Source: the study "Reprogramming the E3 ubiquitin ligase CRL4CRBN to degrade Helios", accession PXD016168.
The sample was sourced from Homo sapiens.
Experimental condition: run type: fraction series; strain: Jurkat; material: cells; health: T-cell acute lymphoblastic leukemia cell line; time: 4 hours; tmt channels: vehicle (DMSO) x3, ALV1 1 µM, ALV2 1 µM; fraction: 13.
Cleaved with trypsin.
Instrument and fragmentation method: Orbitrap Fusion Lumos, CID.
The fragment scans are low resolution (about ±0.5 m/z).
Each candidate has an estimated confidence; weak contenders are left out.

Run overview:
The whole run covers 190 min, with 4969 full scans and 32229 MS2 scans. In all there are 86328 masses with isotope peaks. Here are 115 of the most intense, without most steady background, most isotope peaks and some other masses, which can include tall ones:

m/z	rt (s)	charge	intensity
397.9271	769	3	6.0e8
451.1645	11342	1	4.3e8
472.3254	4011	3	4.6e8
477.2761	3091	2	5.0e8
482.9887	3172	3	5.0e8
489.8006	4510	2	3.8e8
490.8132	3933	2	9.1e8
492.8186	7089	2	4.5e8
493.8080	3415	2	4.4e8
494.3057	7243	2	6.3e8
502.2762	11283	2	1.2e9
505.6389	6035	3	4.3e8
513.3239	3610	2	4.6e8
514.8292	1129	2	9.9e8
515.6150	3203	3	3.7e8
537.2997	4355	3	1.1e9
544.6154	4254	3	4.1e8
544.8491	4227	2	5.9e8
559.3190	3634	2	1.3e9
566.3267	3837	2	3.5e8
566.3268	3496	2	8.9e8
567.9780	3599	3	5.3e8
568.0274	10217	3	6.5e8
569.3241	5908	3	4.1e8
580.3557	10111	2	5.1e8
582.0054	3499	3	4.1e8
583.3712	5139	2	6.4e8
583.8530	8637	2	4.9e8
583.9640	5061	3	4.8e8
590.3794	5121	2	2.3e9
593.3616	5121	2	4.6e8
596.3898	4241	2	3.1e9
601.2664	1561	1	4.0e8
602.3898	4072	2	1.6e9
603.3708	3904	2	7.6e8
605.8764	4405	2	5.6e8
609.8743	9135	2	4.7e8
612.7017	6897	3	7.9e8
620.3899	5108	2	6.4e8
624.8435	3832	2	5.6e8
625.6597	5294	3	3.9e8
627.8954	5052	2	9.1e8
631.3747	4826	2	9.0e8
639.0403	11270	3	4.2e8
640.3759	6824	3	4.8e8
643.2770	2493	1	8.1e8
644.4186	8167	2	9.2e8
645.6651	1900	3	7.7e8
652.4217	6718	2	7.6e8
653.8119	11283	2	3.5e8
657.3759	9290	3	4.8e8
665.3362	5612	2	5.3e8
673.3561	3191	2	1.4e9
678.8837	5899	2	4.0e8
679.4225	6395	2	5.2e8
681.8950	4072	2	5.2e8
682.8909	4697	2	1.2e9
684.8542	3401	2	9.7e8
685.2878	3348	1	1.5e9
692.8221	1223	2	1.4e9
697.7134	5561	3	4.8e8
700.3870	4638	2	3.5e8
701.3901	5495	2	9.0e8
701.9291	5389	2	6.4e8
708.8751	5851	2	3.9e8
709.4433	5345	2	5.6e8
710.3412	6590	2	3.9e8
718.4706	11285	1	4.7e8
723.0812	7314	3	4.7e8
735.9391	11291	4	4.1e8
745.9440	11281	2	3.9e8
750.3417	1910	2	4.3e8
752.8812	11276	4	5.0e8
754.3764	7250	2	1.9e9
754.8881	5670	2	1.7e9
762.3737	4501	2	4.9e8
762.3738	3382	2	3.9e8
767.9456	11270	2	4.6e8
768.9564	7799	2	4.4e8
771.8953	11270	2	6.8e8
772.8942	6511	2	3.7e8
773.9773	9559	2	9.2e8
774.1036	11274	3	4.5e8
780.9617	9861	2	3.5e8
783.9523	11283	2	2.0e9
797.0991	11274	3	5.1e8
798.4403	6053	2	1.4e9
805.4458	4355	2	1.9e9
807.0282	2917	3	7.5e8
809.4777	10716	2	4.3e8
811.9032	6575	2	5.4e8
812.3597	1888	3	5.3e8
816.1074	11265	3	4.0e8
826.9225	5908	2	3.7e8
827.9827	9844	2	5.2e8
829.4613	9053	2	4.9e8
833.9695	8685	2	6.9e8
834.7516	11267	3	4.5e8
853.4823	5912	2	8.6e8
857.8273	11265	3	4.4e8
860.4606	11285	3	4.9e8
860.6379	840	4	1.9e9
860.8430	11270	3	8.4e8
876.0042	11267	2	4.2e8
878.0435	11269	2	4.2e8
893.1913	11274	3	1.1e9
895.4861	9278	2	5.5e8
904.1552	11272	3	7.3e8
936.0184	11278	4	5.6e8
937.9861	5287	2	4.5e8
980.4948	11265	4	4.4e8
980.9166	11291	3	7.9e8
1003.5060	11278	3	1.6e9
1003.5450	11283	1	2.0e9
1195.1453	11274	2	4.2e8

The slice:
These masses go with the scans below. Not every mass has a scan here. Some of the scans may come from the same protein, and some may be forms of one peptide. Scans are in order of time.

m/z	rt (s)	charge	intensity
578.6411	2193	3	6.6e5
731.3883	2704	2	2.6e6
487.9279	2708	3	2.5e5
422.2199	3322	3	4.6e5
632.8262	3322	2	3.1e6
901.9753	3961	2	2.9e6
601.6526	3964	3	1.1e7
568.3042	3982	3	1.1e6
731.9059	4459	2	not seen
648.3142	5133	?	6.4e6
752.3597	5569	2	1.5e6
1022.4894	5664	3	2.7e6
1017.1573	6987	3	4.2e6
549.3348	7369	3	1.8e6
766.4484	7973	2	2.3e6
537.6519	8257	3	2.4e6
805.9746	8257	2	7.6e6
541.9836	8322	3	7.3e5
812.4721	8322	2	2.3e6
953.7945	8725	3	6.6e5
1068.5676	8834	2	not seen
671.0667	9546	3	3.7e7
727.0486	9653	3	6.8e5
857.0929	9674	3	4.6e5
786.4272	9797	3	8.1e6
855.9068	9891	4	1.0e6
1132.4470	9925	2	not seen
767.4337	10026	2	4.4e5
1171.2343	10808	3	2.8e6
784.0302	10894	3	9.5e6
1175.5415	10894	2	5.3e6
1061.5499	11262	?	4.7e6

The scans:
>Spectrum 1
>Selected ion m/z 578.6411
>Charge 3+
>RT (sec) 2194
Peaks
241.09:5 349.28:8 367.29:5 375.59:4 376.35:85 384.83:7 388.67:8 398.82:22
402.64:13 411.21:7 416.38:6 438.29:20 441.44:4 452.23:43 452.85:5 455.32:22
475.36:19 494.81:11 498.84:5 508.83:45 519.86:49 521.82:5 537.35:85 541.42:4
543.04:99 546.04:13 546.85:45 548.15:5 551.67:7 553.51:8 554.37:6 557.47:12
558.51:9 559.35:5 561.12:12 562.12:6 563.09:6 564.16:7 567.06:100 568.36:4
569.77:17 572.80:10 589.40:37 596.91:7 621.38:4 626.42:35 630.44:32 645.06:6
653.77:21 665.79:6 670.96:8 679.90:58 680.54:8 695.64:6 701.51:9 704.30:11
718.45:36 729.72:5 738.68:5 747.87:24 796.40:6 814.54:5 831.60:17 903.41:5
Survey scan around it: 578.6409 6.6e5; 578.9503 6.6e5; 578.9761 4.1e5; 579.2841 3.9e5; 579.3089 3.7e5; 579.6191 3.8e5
Proposed sequence: (+229.16)-HC(+57.02)NM(+31.99)VLENVK(+229.16), 90%
Source protein: Small nuclear ribonucleoprotein Sm D2 (SNRPD2, P62316)
Peak annotations: 376.35 = y1 | 679.90 = b9++ | 508.83 = b6++ | 452.23 = b5++ | 589.40 = y3 | 718.45 = y4 | 630.44 = b8++ | 475.36 = y2 | 831.60 = y5 | 402.64 = b4++ | 572.80 = precursor-H2O+++ | 701.51 = y4-NH3 | 416.38 = y5++ | 814.54 = y5-NH3 | 903.41 = b5 | 367.29 = b1

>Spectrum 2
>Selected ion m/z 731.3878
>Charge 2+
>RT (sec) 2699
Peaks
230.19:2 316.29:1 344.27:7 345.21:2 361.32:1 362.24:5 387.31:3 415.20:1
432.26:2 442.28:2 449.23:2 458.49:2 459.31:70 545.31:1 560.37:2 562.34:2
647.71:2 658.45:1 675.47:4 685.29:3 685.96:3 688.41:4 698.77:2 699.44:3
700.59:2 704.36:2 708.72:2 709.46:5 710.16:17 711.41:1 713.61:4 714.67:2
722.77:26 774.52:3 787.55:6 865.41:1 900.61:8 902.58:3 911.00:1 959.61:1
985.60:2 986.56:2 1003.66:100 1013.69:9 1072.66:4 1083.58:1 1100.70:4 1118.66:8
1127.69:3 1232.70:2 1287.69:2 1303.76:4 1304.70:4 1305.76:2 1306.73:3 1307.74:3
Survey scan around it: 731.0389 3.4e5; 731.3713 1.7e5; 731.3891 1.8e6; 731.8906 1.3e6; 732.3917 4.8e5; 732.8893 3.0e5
Proposed sequence: (+229.16)-NN(+0.98)TQVLINC(+57.02)R, 99%
Source protein: Small nuclear ribonucleoprotein Sm D2 (SNRPD2, P62316)
Peak annotations: 1003.66 = y8 | 459.31 = b2 | 722.77 = precursor-H2O++ | 1013.69 = b7 | 900.61 = b6 | 1118.66 = y9 | 344.27 = b1 | 787.55 = b5 | 1100.70 = y9-H2O | 688.41 = b4 | 675.47 = y5 | 1127.69 = b8 | 774.52 = y6 | 902.58 = y7 | 442.28 = b2-NH3 | 432.26 = y3-NH3 | 449.23 = y3 | 562.34 = y4 | 986.56 = y8-NH3 | 560.37 = b3 | 316.29 = a1

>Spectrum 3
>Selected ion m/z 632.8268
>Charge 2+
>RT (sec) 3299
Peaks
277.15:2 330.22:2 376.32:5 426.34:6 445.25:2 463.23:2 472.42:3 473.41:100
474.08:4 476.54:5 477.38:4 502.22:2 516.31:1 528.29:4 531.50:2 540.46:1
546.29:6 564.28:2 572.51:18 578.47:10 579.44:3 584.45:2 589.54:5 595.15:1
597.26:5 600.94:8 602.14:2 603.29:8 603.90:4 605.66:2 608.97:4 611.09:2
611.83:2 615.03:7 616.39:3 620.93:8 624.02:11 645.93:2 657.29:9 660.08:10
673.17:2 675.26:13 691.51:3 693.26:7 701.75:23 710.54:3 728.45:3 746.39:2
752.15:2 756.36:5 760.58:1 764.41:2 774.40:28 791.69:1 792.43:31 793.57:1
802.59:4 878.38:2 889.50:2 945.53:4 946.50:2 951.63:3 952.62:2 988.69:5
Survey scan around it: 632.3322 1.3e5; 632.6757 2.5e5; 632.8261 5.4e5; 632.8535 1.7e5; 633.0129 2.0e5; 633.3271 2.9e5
Proposed sequence: EM(+15.99)WTEVPK(+229.16), 99%
Source protein: Small nuclear ribonucleoprotein Sm D2 (SNRPD2, P62316)
Peak annotations: 473.41 = y2 | 792.43 = b6 | 774.40 = b6-H2O | 572.51 = y3 | 675.26 = b5-H2O | 624.02 = precursor-H2O++ | 693.26 = b5 | 546.29 = b4-H2O | 376.32 = y1 | 988.69 = y6 | 802.59 = y5 | 564.28 = b4 | 445.25 = b3-H2O | 463.23 = b3 | 889.50 = b7 | 793.57 = b6 iso1

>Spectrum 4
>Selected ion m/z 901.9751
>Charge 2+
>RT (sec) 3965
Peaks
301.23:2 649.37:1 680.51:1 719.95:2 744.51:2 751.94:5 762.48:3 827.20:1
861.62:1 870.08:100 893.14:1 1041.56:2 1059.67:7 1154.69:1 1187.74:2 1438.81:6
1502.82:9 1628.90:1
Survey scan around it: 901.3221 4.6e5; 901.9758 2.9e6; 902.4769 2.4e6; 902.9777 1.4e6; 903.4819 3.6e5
Proposed sequence: (+229.16)-APAM(+15.99)QPAEIQFAQR, 90%
Source protein: Ribosomal RNA processing protein 1 homolog B (RRP1B, Q14684)
Peak annotations: 1502.82 = y13 | 1059.67 = y9 | 751.94 = y13++ | 762.48 = y6 | 301.23 = b1 | 1154.69 = b9 | 1628.90 = b13 | 649.37 = y5

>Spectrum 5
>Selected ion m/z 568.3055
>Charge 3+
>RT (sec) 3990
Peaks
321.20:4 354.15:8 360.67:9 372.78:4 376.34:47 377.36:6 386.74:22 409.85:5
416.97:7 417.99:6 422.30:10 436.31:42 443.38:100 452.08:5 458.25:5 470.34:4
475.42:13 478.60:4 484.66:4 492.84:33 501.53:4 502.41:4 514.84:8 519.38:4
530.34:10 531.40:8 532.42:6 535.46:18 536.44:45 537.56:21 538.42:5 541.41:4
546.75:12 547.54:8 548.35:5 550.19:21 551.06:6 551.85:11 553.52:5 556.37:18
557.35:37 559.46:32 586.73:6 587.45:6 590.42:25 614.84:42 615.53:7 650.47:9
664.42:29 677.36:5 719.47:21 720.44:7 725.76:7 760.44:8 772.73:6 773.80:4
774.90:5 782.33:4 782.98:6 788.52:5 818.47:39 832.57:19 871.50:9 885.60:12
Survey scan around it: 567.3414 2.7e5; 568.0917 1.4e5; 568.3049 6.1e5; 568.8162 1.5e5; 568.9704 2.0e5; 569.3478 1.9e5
Against scan 1, this peptide measures about 31.01 Da lighter. The peaks in common include that scan's y1 and y2. Shifted by that mass, divided by the ion's charge: scan 1's b4++ to 386.74, b5++ to 436.31, b6++ to 492.84, b8++ to 614.84, b9++ to 664.42.
Proposed sequence: (+229.16)-HC(+57.02)NMVLEN(+0.98)VK(+229.16), 99%
Source protein: Small nuclear ribonucleoprotein Sm D2 (SNRPD2, P62316)
Peak annotations: 376.34 = y1 | 614.84 = b8++ | 436.31 = b5++ | 557.35 = b7++ | 492.84 = b6++ | 664.42 = b9++ | 590.42 = y3 | 386.74 = b4++ | 719.47 = y4 | 832.57 = y5 | 475.42 = y2 | 871.50 = b5 | 720.44 = y4 iso1 | 416.97 = y5++ | 377.36 = y1 iso1

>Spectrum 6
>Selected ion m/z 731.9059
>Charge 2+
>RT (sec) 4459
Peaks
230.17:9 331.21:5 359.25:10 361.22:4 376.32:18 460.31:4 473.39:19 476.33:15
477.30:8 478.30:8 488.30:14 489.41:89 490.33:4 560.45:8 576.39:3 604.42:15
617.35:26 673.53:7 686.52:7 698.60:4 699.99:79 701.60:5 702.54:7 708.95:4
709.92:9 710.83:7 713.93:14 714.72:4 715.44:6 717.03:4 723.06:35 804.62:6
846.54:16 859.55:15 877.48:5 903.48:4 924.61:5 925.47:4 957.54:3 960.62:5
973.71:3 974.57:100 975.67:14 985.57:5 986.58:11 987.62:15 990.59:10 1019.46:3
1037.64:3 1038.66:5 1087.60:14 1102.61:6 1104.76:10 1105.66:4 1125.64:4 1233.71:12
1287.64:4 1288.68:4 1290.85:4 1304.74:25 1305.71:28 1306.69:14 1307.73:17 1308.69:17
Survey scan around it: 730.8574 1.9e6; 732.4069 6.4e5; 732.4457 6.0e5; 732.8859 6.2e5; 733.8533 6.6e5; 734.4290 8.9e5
Proposed sequence: (+229.16)-EEELEDIK(+229.16), 99%
Source protein: Ubiquitin carboxyl-terminal hydrolase 34 (USP34, Q70CQ2)
Peak annotations: 974.57 = b6 | 489.41 = y2 | 723.06 = precursor-H2O++ | 617.35 = b3 | 376.32 = y1 | 846.54 = y5 | 604.42 = y3 | 859.55 = b5 | 488.30 = b2 | 1087.60 = b7 | 1104.76 = y7 | 359.25 = b1 | 702.54 = a4 | 715.44 = y4-H2O | 331.21 = a1 | 1105.66 = y7 iso1 | 490.33 = y2 iso1 | 460.31 = a2

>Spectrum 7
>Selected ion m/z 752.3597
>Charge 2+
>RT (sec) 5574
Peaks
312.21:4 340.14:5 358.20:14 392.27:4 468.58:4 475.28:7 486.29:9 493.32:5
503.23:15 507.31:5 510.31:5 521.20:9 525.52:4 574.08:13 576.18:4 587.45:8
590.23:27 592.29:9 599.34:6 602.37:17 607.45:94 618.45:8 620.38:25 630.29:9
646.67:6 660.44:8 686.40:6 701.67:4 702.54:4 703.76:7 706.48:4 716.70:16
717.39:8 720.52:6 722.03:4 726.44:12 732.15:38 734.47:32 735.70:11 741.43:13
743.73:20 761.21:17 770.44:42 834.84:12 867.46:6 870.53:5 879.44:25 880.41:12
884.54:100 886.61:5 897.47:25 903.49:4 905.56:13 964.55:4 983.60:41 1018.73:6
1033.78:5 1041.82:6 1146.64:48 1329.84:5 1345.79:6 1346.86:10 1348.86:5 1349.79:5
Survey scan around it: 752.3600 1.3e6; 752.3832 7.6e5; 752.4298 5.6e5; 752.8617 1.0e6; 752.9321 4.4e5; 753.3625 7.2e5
Proposed sequence: EDIYVNYPTFSR, 99%
Source protein: CD226 antigen (CD226, Q15762)
Peak annotations: 884.54 = y7 | 607.45 = y5 | 1146.64 = y9 | 770.44 = y6 | 983.60 = y8 | 734.47 = b6 | 897.47 = b7 | 620.38 = b5 | 879.44 = b7-H2O | 743.73 = precursor-H2O++ | 602.37 = b5-H2O | 503.23 = b4-H2O | 358.20 = b3 | 574.08 = y9++ | 521.20 = b4 | 630.29 = y10++ | 592.29 = a5 | 717.39 = b6-NH3 | 867.46 = y7-NH3 | 510.31 = y4 | 340.14 = b3-H2O | 392.27 = y3-NH3 | 706.48 = a6

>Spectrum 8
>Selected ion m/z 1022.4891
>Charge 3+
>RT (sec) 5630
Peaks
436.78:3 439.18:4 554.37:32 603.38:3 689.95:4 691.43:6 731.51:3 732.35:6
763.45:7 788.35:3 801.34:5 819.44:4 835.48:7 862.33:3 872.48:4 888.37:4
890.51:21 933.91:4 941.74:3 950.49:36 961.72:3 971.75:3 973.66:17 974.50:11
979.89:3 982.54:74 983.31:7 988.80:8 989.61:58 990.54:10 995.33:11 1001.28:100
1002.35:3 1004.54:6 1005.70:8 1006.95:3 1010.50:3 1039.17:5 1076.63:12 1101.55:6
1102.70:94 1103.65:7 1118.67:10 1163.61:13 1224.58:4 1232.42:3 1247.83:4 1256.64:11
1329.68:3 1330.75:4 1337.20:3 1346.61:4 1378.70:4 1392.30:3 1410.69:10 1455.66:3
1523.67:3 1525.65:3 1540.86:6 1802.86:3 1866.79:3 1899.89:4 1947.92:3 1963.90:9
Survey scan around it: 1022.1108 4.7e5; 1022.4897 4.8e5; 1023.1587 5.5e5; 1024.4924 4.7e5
Proposed sequence: (+229.16)-EMLESAVLPPEDM(+15.99)SQSGPSGSHPQGPR, 99%
Source protein: Ribosomal RNA processing protein 1 homolog B (RRP1B, Q14684)
Peak annotations: 1102.70 = b8 | 982.54 = y19++ | 989.61 = b7 | 554.37 = y5 | 890.51 = b6 | 973.66 = y19-H2O++ | 1163.61 = y12 | 1076.63 = y11 | 995.33 = b16++ | 1256.64 = b22++ | 990.54 = b7 iso1 | 1963.90 = y19 | 1103.65 = b8 iso1 | 835.48 = y8 | 763.45 = y15++ | 1540.86 = b12 | 732.35 = b4 | 691.43 = y6 | 1039.17 = y20++ | 819.44 = b5 | 872.48 = b6-H2O | 689.95 = y14++ | 933.91 = y18++ | 1378.70 = y14 | 1247.83 = b22-H2O++ | 1866.79 = y18 | 1232.42 = y24++ | 603.38 = b3 | 1525.65 = y15

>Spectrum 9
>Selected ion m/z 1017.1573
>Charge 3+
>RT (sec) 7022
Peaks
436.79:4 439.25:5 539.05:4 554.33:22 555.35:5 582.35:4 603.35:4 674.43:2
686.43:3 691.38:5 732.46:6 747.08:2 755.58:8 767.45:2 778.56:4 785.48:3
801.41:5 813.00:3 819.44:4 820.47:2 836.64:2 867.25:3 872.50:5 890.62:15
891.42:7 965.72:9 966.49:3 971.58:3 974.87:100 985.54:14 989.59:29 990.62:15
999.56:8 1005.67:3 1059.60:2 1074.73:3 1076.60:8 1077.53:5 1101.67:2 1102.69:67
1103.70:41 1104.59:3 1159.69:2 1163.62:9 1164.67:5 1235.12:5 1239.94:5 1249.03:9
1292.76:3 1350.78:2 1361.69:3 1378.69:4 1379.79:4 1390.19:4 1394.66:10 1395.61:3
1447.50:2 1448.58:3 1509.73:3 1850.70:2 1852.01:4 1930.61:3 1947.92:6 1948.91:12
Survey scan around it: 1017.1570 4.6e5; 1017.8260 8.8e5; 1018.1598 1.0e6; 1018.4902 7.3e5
Relative to scan 8, this peptide measures about 16.00 Da lighter. Shared peaks include scan 8's b6, b7, b8, y5, y6, y11, y12 and y14. Moved by the same mass, divided by the ion's charge: that scan's b22++ to 1249.03, y15 to 1509.73, y15++ to 755.58, y19 to 1947.92, y19++ to 974.87.
Proposed sequence: (+229.16)-EMLESAVLPPEDMSQSGPSGSHPQGPR, 99%
Source protein: Ribosomal RNA processing protein 1 homolog B (RRP1B, Q14684)
Peak annotations: 974.87 = y19++ | 1102.69 = b8 | 1103.70 = b8 iso1 | 989.59 = b7 | 554.33 = y5 | 990.62 = b7 iso1 | 890.62 = b6 | 965.72 = y19-H2O++ | 1249.03 = b22++ | 1163.62 = y12 | 755.58 = y15++ | 1076.60 = y11 | 891.42 = b6 iso1 | 732.46 = b4 | 1947.92 = y19 | 555.35 = y5 iso1 | 872.50 = b6-H2O | 1164.67 = y12 iso1 | 691.38 = y6 | 1077.53 = y11 iso1 | 801.41 = b5-H2O | 439.25 = y4-H2O | 1378.69 = y14 | 603.35 = b3 | 582.35 = y12++ | 819.44 = b5 | 1379.79 = y14 iso1 | 778.56 = y7 | 971.58 = b7-H2O | 1509.73 = y15 | 813.00 = y16++ | 820.47 = b5 iso1 | 1159.69 = y23++ | 1059.60 = y11-NH3 | 836.64 = b13++ | 674.43 = y6-NH3

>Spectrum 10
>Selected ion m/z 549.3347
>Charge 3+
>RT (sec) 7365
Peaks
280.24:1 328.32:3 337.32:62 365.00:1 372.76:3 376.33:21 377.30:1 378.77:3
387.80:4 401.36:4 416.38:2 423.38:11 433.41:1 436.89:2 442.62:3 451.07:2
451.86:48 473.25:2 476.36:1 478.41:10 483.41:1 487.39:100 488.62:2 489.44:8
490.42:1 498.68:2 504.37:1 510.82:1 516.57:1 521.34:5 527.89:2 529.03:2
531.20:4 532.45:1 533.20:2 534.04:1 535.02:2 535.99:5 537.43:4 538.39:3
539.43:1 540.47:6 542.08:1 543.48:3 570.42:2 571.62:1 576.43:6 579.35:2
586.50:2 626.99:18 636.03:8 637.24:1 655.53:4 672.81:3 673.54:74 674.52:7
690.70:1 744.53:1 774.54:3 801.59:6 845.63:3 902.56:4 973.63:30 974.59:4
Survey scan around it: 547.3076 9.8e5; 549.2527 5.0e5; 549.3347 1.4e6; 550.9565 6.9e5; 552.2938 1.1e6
Proposed sequence: (+229.16)-SGLSSLAGAPSLK(+229.16), 99%
Source protein: Centrosomal protein 43 (CEP43, O95684)
Peak annotations: 487.39 = b3 or b9++ | 673.54 = y4 | 337.32 = y4++ | 451.86 = b8++ | 973.63 = b9 | 376.33 = y1 | 626.99 = b12-H2O++ | 423.38 = b7++ | 478.41 = b9-H2O++ | 489.44 = y2 | 636.03 = b12++ | 674.52 = y4 iso1 | 576.43 = y3 | 801.59 = y6 | 535.99 = b10++ | 902.56 = b8 | 387.80 = b6++ | 401.36 = y6++ | 655.53 = y4-H2O | 974.59 = b9 iso1 | 378.77 = b6-H2O++ | 845.63 = b7 | 774.54 = b6 | 436.89 = y7++ | 579.35 = b11++ | 377.30 = y1 iso1 | 490.42 = y2 iso1

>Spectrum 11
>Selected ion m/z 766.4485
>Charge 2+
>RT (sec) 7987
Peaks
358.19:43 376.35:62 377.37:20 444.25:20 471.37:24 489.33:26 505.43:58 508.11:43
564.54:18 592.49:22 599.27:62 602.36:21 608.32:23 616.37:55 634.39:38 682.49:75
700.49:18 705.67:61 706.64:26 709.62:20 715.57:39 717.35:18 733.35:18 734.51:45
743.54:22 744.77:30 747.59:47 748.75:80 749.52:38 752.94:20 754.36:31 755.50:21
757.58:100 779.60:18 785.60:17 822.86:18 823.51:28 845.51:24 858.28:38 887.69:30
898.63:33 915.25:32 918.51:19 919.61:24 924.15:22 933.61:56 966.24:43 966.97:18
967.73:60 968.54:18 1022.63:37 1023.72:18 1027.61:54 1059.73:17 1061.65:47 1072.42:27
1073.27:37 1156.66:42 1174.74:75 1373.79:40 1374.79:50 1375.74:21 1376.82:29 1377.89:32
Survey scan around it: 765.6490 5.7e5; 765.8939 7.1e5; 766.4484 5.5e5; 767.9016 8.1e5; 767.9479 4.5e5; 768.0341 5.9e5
Proposed sequence: (+229.16)-QIQWLEEK(+229.16), 99%
Source protein: Centrosomal protein of 83 kDa (CEP83, Q9Y592)
Peak annotations: 757.58 = precursor-H2O++ | 1174.74 = y7 | 376.35 = y1 | 505.43 = y2 | 933.61 = y5 | 1027.61 = b6 | 747.59 = y4 | 1061.65 = y6 | 358.19 = b1 | 1156.66 = b7 | 634.39 = y3 | 898.63 = b5 | 471.37 = b2 | 377.37 = y1 iso1 | 785.60 = b4

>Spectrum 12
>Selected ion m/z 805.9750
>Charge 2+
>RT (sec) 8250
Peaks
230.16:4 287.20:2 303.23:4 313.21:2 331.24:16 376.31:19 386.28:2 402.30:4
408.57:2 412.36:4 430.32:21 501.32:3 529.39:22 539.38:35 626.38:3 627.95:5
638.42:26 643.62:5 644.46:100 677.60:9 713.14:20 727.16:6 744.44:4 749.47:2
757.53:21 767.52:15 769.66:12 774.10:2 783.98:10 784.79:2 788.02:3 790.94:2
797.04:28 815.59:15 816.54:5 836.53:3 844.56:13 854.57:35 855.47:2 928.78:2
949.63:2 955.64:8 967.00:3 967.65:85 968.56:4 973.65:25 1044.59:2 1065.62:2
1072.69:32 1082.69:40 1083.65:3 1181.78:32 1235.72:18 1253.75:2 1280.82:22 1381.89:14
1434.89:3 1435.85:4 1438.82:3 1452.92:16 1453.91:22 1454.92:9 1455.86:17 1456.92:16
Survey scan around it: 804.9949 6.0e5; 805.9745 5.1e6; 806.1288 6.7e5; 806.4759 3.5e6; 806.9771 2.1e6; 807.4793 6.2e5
Proposed sequence: (+229.16)-TVVDLSEVYK(+229.16), 99%
Source protein: Coiled-coil domain-containing protein 93 (CCDC93, Q567U6)
Peak annotations: 644.46 = b4 | 967.65 = y6 | 1082.69 = y7 | 854.57 = y5 | 539.38 = y2 | 1181.78 = y8 | 1072.69 = b8 | 797.04 = precursor-H2O++ | 638.42 = y3 | 973.65 = b7 | 1280.82 = y9 | 529.39 = b3 | 430.32 = b2 | 757.53 = b5 | 376.31 = y1 | 1235.72 = b9 | 331.24 = b1 | 767.52 = y4 | 844.56 = b6 | 955.64 = b7-H2O | 402.30 = a2 | 968.56 = y6 iso1 | 412.36 = b2-H2O | 303.23 = a1 | 501.32 = a3 | 626.38 = b4-H2O | 836.53 = y5-H2O | 1083.65 = y7 iso1 | 855.47 = y5 iso1 | 1044.59 = a8 | 1065.62 = y7-NH3 | 949.63 = y6-H2O | 749.47 = y4-H2O

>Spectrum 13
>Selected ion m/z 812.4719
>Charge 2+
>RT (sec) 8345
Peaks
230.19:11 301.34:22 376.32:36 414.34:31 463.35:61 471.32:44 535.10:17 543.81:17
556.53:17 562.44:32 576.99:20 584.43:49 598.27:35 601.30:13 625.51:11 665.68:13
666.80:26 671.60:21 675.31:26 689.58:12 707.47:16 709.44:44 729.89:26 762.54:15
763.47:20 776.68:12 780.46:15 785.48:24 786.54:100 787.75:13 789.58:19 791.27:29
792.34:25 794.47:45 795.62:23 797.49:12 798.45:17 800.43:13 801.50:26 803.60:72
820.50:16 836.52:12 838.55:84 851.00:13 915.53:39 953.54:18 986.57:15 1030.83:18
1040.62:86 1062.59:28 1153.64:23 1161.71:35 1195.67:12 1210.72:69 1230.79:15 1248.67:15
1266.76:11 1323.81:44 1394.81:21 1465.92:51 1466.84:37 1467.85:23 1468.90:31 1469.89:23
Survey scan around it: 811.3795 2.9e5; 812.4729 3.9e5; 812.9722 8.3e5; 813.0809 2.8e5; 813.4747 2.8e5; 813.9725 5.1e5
Proposed sequence: (+229.16)-ALGISDEFVSK(+229.16), 99%
Source protein: Protein FAM161A (FAM161A, Q3B820)
Peak annotations: 786.54 = b6 | 1040.62 = y7 | 838.55 = y5 | 803.60 = precursor-H2O++ | 1210.72 = y9 | 463.35 = y2 | 584.43 = b4 | 709.44 = y4 | 1323.81 = y10 | 471.32 = b3 | 915.53 = b7 | 376.32 = y1 | 1161.71 = b9 | 562.44 = y3 | 414.34 = b2 | 1062.59 = b8 | 1153.64 = y8 | 301.34 = b1 | 671.60 = b5 | 953.54 = y6 | 556.53 = a4 | 820.50 = y5-H2O | 1248.67 = b10 | 1230.79 = b10-H2O

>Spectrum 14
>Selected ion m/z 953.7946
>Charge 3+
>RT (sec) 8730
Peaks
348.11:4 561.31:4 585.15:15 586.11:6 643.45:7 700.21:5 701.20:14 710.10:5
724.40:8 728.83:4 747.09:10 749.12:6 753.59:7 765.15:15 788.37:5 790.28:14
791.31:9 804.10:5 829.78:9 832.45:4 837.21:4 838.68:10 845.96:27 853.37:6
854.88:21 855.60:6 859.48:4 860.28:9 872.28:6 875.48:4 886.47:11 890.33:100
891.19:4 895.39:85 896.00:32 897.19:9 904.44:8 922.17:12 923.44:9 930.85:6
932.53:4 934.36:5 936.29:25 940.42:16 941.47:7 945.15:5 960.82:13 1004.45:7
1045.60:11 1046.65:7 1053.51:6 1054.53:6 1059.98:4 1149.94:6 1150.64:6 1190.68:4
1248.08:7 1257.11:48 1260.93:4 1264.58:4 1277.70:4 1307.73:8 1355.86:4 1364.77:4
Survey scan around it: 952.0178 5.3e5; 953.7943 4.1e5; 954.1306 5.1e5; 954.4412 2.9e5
Proposed sequence: (+229.16)-QTAEESGITNSASSTLLSEYNVTNN, 90%
Source protein: Cell division cycle 5-like protein (CDC5L, Q99459)
Peak annotations: 895.39 = b16-H2O++ | 1257.11 = b22++ | 940.42 = y8 | 960.82 = b17++ | 1045.60 = b8 | 838.68 = b15-H2O++ | 923.44 = y8-NH3 | 904.44 = b16++ or a7 | 724.40 = y6 | 941.47 = y8 iso1 | 1046.65 = b8 iso1 | 753.59 = b13++ | 1053.51 = y9 | 853.37 = y7 | 788.37 = b5 | 348.11 = y3 | 561.31 = y5 | 875.48 = b6 | 932.53 = b7

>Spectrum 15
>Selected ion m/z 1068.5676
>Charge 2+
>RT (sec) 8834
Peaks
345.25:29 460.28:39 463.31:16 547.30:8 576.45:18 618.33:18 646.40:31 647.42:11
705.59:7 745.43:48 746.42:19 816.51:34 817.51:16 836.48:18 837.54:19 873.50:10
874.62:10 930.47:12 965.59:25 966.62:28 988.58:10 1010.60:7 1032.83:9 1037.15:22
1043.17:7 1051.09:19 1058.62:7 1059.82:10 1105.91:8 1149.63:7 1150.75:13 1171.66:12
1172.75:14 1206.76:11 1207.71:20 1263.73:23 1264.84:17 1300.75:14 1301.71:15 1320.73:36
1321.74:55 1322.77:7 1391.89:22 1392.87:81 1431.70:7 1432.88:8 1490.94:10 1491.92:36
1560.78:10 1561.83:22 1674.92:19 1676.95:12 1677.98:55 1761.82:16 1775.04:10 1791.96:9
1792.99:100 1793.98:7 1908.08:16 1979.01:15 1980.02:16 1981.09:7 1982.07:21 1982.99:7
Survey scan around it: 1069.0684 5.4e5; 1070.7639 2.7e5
Proposed sequence: (+229.16)-N(+0.98)DSVVAGGGAIEMELSK(+229.16), 98%
Source protein: T-complex protein 1 subunit eta (CCT7, Q99832)
Peak annotations: 745.43 = b5 | 460.28 = b2 | 1320.73 = y11 | 816.51 = b6 | 646.40 = b4 | 345.25 = b1 | 965.59 = y6 | 1263.73 = y10 | 1391.89 = y12 | 746.42 = b5 iso1 | 618.33 = a4 | 576.45 = y3 | 836.48 = y5 | 1264.84 = y10 iso1 | 463.31 = y2 | 817.51 = b6 iso1 | 1300.75 = b12 | 1676.95 = y15 | 1171.66 = b11 | 930.47 = b8 | 1206.76 = y9 | 647.42 = b4 iso1 | 1490.94 = y13 | 1560.78 = b14 | 873.50 = b7 | 1059.82 = precursor-H2O++ | 1775.04 = y16-NH3 | 1791.96 = y16 | 547.30 = b3 | 1432.88 = b13 iso1 | 1058.62 = b10 | 705.59 = y4 | 1431.70 = b13 | 1149.63 = y8

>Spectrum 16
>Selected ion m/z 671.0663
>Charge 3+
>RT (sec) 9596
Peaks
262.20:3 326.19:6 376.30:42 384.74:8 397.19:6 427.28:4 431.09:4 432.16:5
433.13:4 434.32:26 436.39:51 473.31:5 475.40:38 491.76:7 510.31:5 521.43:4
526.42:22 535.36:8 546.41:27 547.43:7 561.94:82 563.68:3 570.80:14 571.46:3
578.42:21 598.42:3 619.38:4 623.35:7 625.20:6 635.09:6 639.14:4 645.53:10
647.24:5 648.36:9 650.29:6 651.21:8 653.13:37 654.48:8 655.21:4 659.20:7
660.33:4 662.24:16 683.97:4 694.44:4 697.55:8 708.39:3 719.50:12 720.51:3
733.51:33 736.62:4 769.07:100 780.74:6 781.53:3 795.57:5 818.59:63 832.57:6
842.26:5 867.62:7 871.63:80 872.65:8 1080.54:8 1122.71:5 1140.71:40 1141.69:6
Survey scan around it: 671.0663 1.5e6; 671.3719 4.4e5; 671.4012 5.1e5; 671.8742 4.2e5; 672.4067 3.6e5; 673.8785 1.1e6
Proposed sequence: (+229.16)-PSLAVAVDSAPEVAVK(+229.16), 99%
Source protein: Pre-mRNA-processing factor 17 (CDC40, O60508)
Peak annotations: 769.07 = b14++ | 561.94 = b10-H2O++ | 871.63 = y6 | 818.59 = b15++ | 436.39 = y6++ | 376.30 = y1 | 1140.71 = b10 | 475.40 = y2 | 733.51 = b13++ | 546.41 = y3 | 434.32 = b7++ | 526.42 = b9-H2O++ | 570.80 = b10++ | 645.53 = y4 | 872.65 = y6 iso1 | 697.55 = b5 | 535.36 = b9++ | 547.43 = y3 iso1 | 867.62 = b7 | 1141.69 = b10 iso1 | 1122.71 = b10-H2O | 619.38 = b11++ | 683.97 = b12++ | 598.42 = b4

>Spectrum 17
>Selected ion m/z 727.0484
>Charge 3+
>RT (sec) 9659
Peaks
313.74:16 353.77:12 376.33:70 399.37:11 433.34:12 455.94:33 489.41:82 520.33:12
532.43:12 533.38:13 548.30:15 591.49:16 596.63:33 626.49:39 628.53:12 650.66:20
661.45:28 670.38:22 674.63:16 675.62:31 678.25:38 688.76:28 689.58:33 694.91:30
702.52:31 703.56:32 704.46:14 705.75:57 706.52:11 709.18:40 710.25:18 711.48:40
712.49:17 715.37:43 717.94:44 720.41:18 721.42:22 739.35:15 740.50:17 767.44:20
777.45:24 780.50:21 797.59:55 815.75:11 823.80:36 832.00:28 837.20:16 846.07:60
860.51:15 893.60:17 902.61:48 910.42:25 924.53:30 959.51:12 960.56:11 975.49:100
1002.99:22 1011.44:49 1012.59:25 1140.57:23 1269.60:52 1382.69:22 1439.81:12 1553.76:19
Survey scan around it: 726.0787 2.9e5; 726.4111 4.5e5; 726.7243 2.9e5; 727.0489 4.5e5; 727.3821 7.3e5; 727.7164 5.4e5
Proposed sequence: (+229.16)-MVMEGFSEEIGNHLK(+229.16), 99%
Source protein: Kinesin-like protein KIF1B (KIF1B, O60333)
Peak annotations: 489.41 = y2 | 376.33 = y1 | 846.07 = b13++ | 797.59 = y5 | 1269.60 = b9 | 1011.44 = b7 | 902.61 = b14++ | 711.48 = b11-H2O++ | 626.49 = y3 | 455.94 = y6++ | 924.53 = b6 | 910.42 = y14++ or y6 | 1012.59 = b7 iso1 | 777.45 = b5 | 1140.57 = b8 | 1382.69 = b10 | 780.50 = y5-NH3 | 1553.76 = b12 | 720.41 = b4 or b11++ | 893.60 = y6-NH3 or b14-H2O++ | 740.50 = y4 | 313.74 = y3++ | 591.49 = b3 | 860.51 = y13++ | 628.53 = y9++ | 1439.81 = b11 | 520.33 = y7++ | 399.37 = y5++

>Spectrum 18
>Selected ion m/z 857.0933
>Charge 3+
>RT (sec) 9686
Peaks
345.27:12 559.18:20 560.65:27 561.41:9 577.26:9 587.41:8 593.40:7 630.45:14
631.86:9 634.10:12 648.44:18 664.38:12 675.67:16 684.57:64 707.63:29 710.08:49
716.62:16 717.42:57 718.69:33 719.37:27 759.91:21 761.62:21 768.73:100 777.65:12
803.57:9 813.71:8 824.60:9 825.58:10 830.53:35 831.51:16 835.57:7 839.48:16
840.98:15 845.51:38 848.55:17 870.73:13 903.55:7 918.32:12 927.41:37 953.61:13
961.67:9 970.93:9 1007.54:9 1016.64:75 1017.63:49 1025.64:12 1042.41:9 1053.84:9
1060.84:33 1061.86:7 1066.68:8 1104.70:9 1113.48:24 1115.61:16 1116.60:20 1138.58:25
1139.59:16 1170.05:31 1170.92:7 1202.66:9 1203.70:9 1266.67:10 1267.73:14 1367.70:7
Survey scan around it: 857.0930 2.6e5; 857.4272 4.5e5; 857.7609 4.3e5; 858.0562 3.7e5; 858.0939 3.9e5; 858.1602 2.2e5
Proposed sequence: (+229.16)-TMMAC(+57.02)GGSIQTSVN(+0.98)ALSADVLGR, 95%
Source protein: T-complex protein 1 subunit eta (CCT7, Q99832)
Peak annotations: 768.73 = b13-H2O++ | 1016.64 = y10 | 684.57 = b11++ | 717.42 = y7 | 1017.63 = y10 iso1 | 927.41 = b16++ | 830.53 = y8 | 1170.05 = b21++ | 1138.58 = b9 | 1115.61 = y11 | 831.51 = y8 iso1 | 1139.59 = b9 iso1 | 716.62 = y14++ | 630.45 = y6 | 870.73 = b15++ | 953.61 = y19++ | 777.65 = b13++ | 664.38 = b4 | 345.27 = y3 | 1266.67 = b10 | 1202.66 = y12 | 1007.54 = b8-H2O | 961.67 = b17-H2O++ | 1367.70 = b11 | 593.40 = b3

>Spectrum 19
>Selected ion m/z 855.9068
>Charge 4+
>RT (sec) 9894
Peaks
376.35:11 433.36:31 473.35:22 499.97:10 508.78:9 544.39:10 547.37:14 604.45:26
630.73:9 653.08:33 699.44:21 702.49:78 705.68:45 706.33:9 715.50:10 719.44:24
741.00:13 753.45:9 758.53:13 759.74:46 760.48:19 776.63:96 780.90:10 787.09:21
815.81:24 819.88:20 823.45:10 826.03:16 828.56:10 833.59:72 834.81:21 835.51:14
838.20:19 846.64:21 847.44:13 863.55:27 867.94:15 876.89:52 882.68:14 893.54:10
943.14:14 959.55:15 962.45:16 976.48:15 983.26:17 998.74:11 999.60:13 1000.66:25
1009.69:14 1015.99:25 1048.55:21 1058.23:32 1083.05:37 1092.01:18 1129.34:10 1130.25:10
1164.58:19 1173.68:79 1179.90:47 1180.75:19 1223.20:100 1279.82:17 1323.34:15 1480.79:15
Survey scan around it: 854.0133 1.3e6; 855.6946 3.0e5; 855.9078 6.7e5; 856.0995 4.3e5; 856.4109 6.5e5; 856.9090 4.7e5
Proposed sequence: (+229.16)-GHMVAGYAC(+57.02)QVDFSPDMSYVISGDGNGK(+229.16), 99%
Source protein: Pre-mRNA-processing factor 17 (CDC40, O60508)
Peak annotations: 1223.20 = b20++ | 776.63 = y6 | 1173.68 = b19++ | 702.49 = b11++ or y5-NH3 | 833.59 = b13++ | 876.89 = b14++ | 759.74 = b12++ | 1083.05 = b18-H2O++ | 653.08 = b10++ | 433.36 = y2 | 863.55 = y7 | 604.45 = y4 | 1000.66 = y17-H2O++ | 719.44 = y5 | 473.35 = b7++ | 1048.55 = b17++ | 1164.58 = b19-H2O++ | 1092.01 = b18++ | 983.26 = b16++ | 1279.82 = b21++ | 826.03 = y14-H2O++ | 976.48 = y8 | 959.55 = y8-NH3 | 1323.34 = b22++ | 867.94 = b14-H2O++ | 1009.69 = y17++ | 943.14 = y16-H2O++ | 547.37 = y3 | 376.35 = y1 | 508.78 = b8++

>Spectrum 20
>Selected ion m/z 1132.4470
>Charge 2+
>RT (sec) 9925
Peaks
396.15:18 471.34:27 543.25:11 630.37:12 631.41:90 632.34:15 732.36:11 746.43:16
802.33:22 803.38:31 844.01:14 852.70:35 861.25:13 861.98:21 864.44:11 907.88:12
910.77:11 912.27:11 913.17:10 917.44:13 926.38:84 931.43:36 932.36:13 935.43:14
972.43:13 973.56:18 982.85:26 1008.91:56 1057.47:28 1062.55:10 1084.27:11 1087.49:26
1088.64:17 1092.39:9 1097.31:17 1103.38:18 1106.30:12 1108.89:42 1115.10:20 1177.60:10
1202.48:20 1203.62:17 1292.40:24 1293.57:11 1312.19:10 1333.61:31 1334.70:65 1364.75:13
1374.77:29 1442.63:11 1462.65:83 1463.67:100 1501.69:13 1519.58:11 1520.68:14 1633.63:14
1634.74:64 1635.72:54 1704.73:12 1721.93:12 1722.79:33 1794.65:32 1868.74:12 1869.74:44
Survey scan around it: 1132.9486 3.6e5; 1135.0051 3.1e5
Proposed sequence: (+229.16)-AGLC(+57.02)PDEDDMEGDSFFDD, 99%
Source protein: Centrosomal protein 43 (CEP43, O95684)
Peak annotations: 631.41 = b4 | 1462.65 = b11 | 1634.74 = b13 | 1635.72 = b13 iso1 | 931.43 = y8 | 1333.61 = b10 | 471.34 = b3 | 1087.49 = b8 | 1292.40 = y11 | 802.33 = y7 | 1202.48 = b9 | 396.15 = y3 | 1203.62 = b9 iso1 | 1088.64 = b8 iso1 | 632.34 = b4 iso1 | 1633.63 = y14 | 972.43 = b7 | 1501.69 = b12-H2O | 932.36 = y8 iso1 | 1868.74 = b15 | 630.37 = y5 | 1293.57 = y11 iso1 | 543.25 = y4 | 1519.58 = b12 | 1062.55 = y9

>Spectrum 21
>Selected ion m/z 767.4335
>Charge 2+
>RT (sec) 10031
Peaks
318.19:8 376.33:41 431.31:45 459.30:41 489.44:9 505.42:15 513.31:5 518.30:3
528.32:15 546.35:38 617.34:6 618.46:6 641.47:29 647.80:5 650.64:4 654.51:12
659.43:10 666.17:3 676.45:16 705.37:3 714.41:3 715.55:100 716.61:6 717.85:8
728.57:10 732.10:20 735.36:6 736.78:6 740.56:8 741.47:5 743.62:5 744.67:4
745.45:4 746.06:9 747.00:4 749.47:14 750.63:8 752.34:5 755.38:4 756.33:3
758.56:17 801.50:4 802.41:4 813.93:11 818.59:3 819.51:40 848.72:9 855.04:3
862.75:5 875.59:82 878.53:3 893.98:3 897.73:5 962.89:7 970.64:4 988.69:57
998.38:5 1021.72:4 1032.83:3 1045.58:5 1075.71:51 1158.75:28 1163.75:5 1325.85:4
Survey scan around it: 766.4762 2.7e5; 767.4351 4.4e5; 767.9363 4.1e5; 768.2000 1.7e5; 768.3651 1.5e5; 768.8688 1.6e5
Proposed sequence: (+229.16)-IEEMSPELK(+229.16), 90%
Source protein: Ubiquitin carboxyl-terminal hydrolase 34 (USP34, Q70CQ2)
Peak annotations: 715.55 = y4 | 376.33 = y1 | 819.51 = b5 | 1158.75 = b8 | 758.56 = precursor-H2O++ | 489.44 = y2 | 716.61 = y4 iso1 | 618.46 = y3 | 801.50 = b5-H2O | 714.41 = b4-H2O

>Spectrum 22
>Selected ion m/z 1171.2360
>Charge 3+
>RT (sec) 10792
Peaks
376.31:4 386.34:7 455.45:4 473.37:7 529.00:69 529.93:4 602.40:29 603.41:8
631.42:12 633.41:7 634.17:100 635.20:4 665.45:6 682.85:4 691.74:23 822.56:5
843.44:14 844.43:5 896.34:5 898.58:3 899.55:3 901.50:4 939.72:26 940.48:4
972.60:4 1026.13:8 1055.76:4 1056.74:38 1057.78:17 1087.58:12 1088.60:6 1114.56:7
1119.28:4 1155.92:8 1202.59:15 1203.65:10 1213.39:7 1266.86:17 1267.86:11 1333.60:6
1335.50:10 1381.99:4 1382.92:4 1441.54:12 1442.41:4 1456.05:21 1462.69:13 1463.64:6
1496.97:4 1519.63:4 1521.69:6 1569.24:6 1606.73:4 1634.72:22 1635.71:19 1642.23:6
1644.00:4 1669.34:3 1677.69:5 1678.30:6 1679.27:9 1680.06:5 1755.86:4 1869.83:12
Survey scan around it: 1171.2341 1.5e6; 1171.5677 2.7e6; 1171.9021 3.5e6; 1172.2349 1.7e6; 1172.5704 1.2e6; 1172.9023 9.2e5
Relative to scan 20, this peptide measures about 1247.81 Da heavier. Recurring here: scan 20's b4, b7, b8, b9, b10, b11, b12 and b13. Moved by the same mass: scan 20's y3 to 1644.00 (y10 here).
Proposed sequence: (+229.16)-AGLC(+57.02)PDEDDMEGDSFFDDPIPK(+229.16)PEK(+229.16), 99%
Source protein: Centrosomal protein 43 (CEP43, O95684)
Peak annotations: 634.17 = y7++ | 529.00 = y5++ | 1056.74 = y5 | 602.40 = y3 | 939.72 = y12++ | 691.74 = y8++ | 1634.72 = b13 | 1456.05 = b22++ | 1635.71 = b13 iso1 | 1057.78 = y5 iso1 | 1266.86 = y7 | 1202.59 = b9 | 843.44 = b6 | 1462.69 = b11 | 631.42 = b4 | 1441.54 = y21++ | 1087.58 = b8 | 1267.86 = y7 iso1 | 1335.50 = y19++ | 1203.65 = b9 iso1 | 1155.92 = y16++ | 1213.39 = y17++ | 1114.56 = b18-H2O++ | 1463.64 = b11 iso1 | 1333.60 = b10 | 1088.60 = b8 iso1 | 822.56 = y10++ | 844.43 = b6 iso1 | 972.60 = b7 | 1382.92 = y8 iso1 | 1381.99 = y8 | 1519.63 = b12 | 1496.97 = y9 | 1644.00 = y10 | 376.31 = y1

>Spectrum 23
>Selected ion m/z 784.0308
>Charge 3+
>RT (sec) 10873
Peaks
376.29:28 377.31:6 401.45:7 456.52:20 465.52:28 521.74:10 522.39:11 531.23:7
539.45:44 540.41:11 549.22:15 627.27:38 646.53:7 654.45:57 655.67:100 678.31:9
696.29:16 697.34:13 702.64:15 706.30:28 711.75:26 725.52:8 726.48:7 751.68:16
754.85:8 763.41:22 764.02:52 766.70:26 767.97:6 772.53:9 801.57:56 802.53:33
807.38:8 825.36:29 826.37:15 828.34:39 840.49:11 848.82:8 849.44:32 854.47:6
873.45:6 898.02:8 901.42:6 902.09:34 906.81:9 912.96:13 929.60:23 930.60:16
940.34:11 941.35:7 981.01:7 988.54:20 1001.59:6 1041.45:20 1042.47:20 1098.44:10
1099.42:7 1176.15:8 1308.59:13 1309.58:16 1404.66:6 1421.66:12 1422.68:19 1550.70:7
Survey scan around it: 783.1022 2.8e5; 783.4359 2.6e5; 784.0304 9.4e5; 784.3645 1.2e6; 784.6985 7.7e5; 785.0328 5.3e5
Proposed sequence: DDC(+57.02)GTFEDTGPLLQFDYK(+229.16), 99%
Source protein: Ribosomal RNA processing protein 1 homolog B (RRP1B, Q14684)
Peak annotations: 655.67 = y9++ | 654.45 = y3 | 801.57 = y4 | 539.45 = y2 | 828.34 = y12++ | 627.27 = y8++ | 802.53 = y4 iso1 | 825.36 = b7 | 376.29 = y1 | 706.30 = y10++ | 465.52 = y5++ | 711.75 = b13++ | 929.60 = y5 | 763.41 = y11++ | 1041.45 = b9 | 696.29 = b6 | 930.60 = y5 iso1 | 826.37 = b7 iso1 | 702.64 = b13-H2O++ | 549.22 = b5 | 1308.59 = b12 | 1421.66 = b13 | 940.34 = b8 | 540.41 = y2 iso1 | 1098.44 = b10 | 906.81 = b16++ | 678.31 = b6-H2O | 807.38 = b7-H2O | 848.82 = b15++ | 1099.42 = b10 iso1 | 531.23 = b5-H2O | 941.35 = b8 iso1 | 401.45 = y4++ | 901.42 = y13++ | 377.31 = y1 iso1

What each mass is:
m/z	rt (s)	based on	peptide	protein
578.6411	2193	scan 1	(+229.16)-HC(+57.02)NM(+31.99)VLENVK(+229.16)	SNRPD2
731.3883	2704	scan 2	(+229.16)-NN(+0.98)TQVLINC(+57.02)R	SNRPD2
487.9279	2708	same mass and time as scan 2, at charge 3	(+229.16)-NN(+0.98)TQVLINC(+57.02)R	SNRPD2
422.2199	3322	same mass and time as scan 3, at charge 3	EM(+15.99)WTEVPK(+229.16)	SNRPD2
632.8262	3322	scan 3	EM(+15.99)WTEVPK(+229.16)	SNRPD2
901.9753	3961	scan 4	(+229.16)-APAM(+15.99)QPAEIQFAQR	RRP1B
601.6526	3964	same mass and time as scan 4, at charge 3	(+229.16)-APAM(+15.99)QPAEIQFAQR	RRP1B
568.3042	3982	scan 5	(+229.16)-HC(+57.02)NMVLEN(+0.98)VK(+229.16)	SNRPD2
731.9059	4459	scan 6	(+229.16)-EEELEDIK(+229.16)	USP34
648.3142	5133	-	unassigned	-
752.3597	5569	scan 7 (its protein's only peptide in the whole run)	EDIYVNYPTFSR	CD226 (rests on one peptide)
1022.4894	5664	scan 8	(+229.16)-EMLESAVLPPEDM(+15.99)SQSGPSGSHPQGPR	RRP1B
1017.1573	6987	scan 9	(+229.16)-EMLESAVLPPEDMSQSGPSGSHPQGPR	RRP1B
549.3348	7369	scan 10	(+229.16)-SGLSSLAGAPSLK(+229.16)	CEP43
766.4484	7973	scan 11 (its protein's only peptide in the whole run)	(+229.16)-QIQWLEEK(+229.16)	CEP83 (rests on one peptide)
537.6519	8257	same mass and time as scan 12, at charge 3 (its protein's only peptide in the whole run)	(+229.16)-TVVDLSEVYK(+229.16)	CCDC93 (rests on one peptide)
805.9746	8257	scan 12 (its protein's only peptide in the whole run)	(+229.16)-TVVDLSEVYK(+229.16)	CCDC93 (rests on one peptide)
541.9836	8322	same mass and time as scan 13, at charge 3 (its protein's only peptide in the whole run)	(+229.16)-ALGISDEFVSK(+229.16)	FAM161A (rests on one peptide)
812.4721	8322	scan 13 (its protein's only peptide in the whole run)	(+229.16)-ALGISDEFVSK(+229.16)	FAM161A (rests on one peptide)
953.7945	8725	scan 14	(+229.16)-QTAEESGITNSASSTLLSEYNVTNN	CDC5L
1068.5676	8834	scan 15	(+229.16)-N(+0.98)DSVVAGGGAIEMELSK(+229.16)	CCT7
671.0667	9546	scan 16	(+229.16)-PSLAVAVDSAPEVAVK(+229.16)	CDC40
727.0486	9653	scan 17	(+229.16)-MVMEGFSEEIGNHLK(+229.16)	KIF1B
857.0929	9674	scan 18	(+229.16)-TMMAC(+57.02)GGSIQTSVN(+0.98)ALSADVLGR	CCT7
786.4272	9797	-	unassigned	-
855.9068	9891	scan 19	(+229.16)-GHMVAGYAC(+57.02)QVDFSPDMSYVISGDGNGK(+229.16)	CDC40
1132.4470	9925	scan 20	(+229.16)-AGLC(+57.02)PDEDDMEGDSFFDD	CEP43
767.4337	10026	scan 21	(+229.16)-IEEMSPELK(+229.16)	USP34
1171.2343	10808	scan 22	(+229.16)-AGLC(+57.02)PDEDDMEGDSFFDDPIPK(+229.16)PEK(+229.16)	CEP43
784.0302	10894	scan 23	DDC(+57.02)GTFEDTGPLLQFDYK(+229.16)	RRP1B
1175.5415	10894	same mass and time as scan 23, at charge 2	DDC(+57.02)GTFEDTGPLLQFDYK(+229.16)	RRP1B
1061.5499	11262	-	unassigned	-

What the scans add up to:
- Scans 1, 2, 3 and 5: 3 peptides of Small nuclear ribonucleoprotein Sm D2 (SNRPD2, P62316). These scans cover residues 38-47 and 62-79 of its 118 residues.
- Scans 4, 8, 9 and 23: 3 peptides of Ribosomal RNA processing protein 1 homolog B (RRP1B, Q14684). These scans cover residues 2-15, 284-301 and 485-511 of its 758 residues.
- Scans 6 and 21: 2 peptides of Ubiquitin carboxyl-terminal hydrolase 34 (USP34, Q70CQ2). These scans cover residues 1990-1998 and 2915-2922 of its 3546 residues.
- Scans 10, 20 and 22: 3 peptides of Centrosomal protein 43 (CEP43, O95684). These scans cover residues 241-265 and 291-303 of its 399 residues.
- Scans 15 and 18: 2 peptides of T-complex protein 1 subunit eta (CCT7, Q99832). These scans cover residues 322-344 and 402-418 of its 543 residues.
- Scans 16 and 19: 2 peptides of Pre-mRNA-processing factor 17 (CDC40, O60508). These scans cover residues 48-63 and 504-531 of its 579 residues.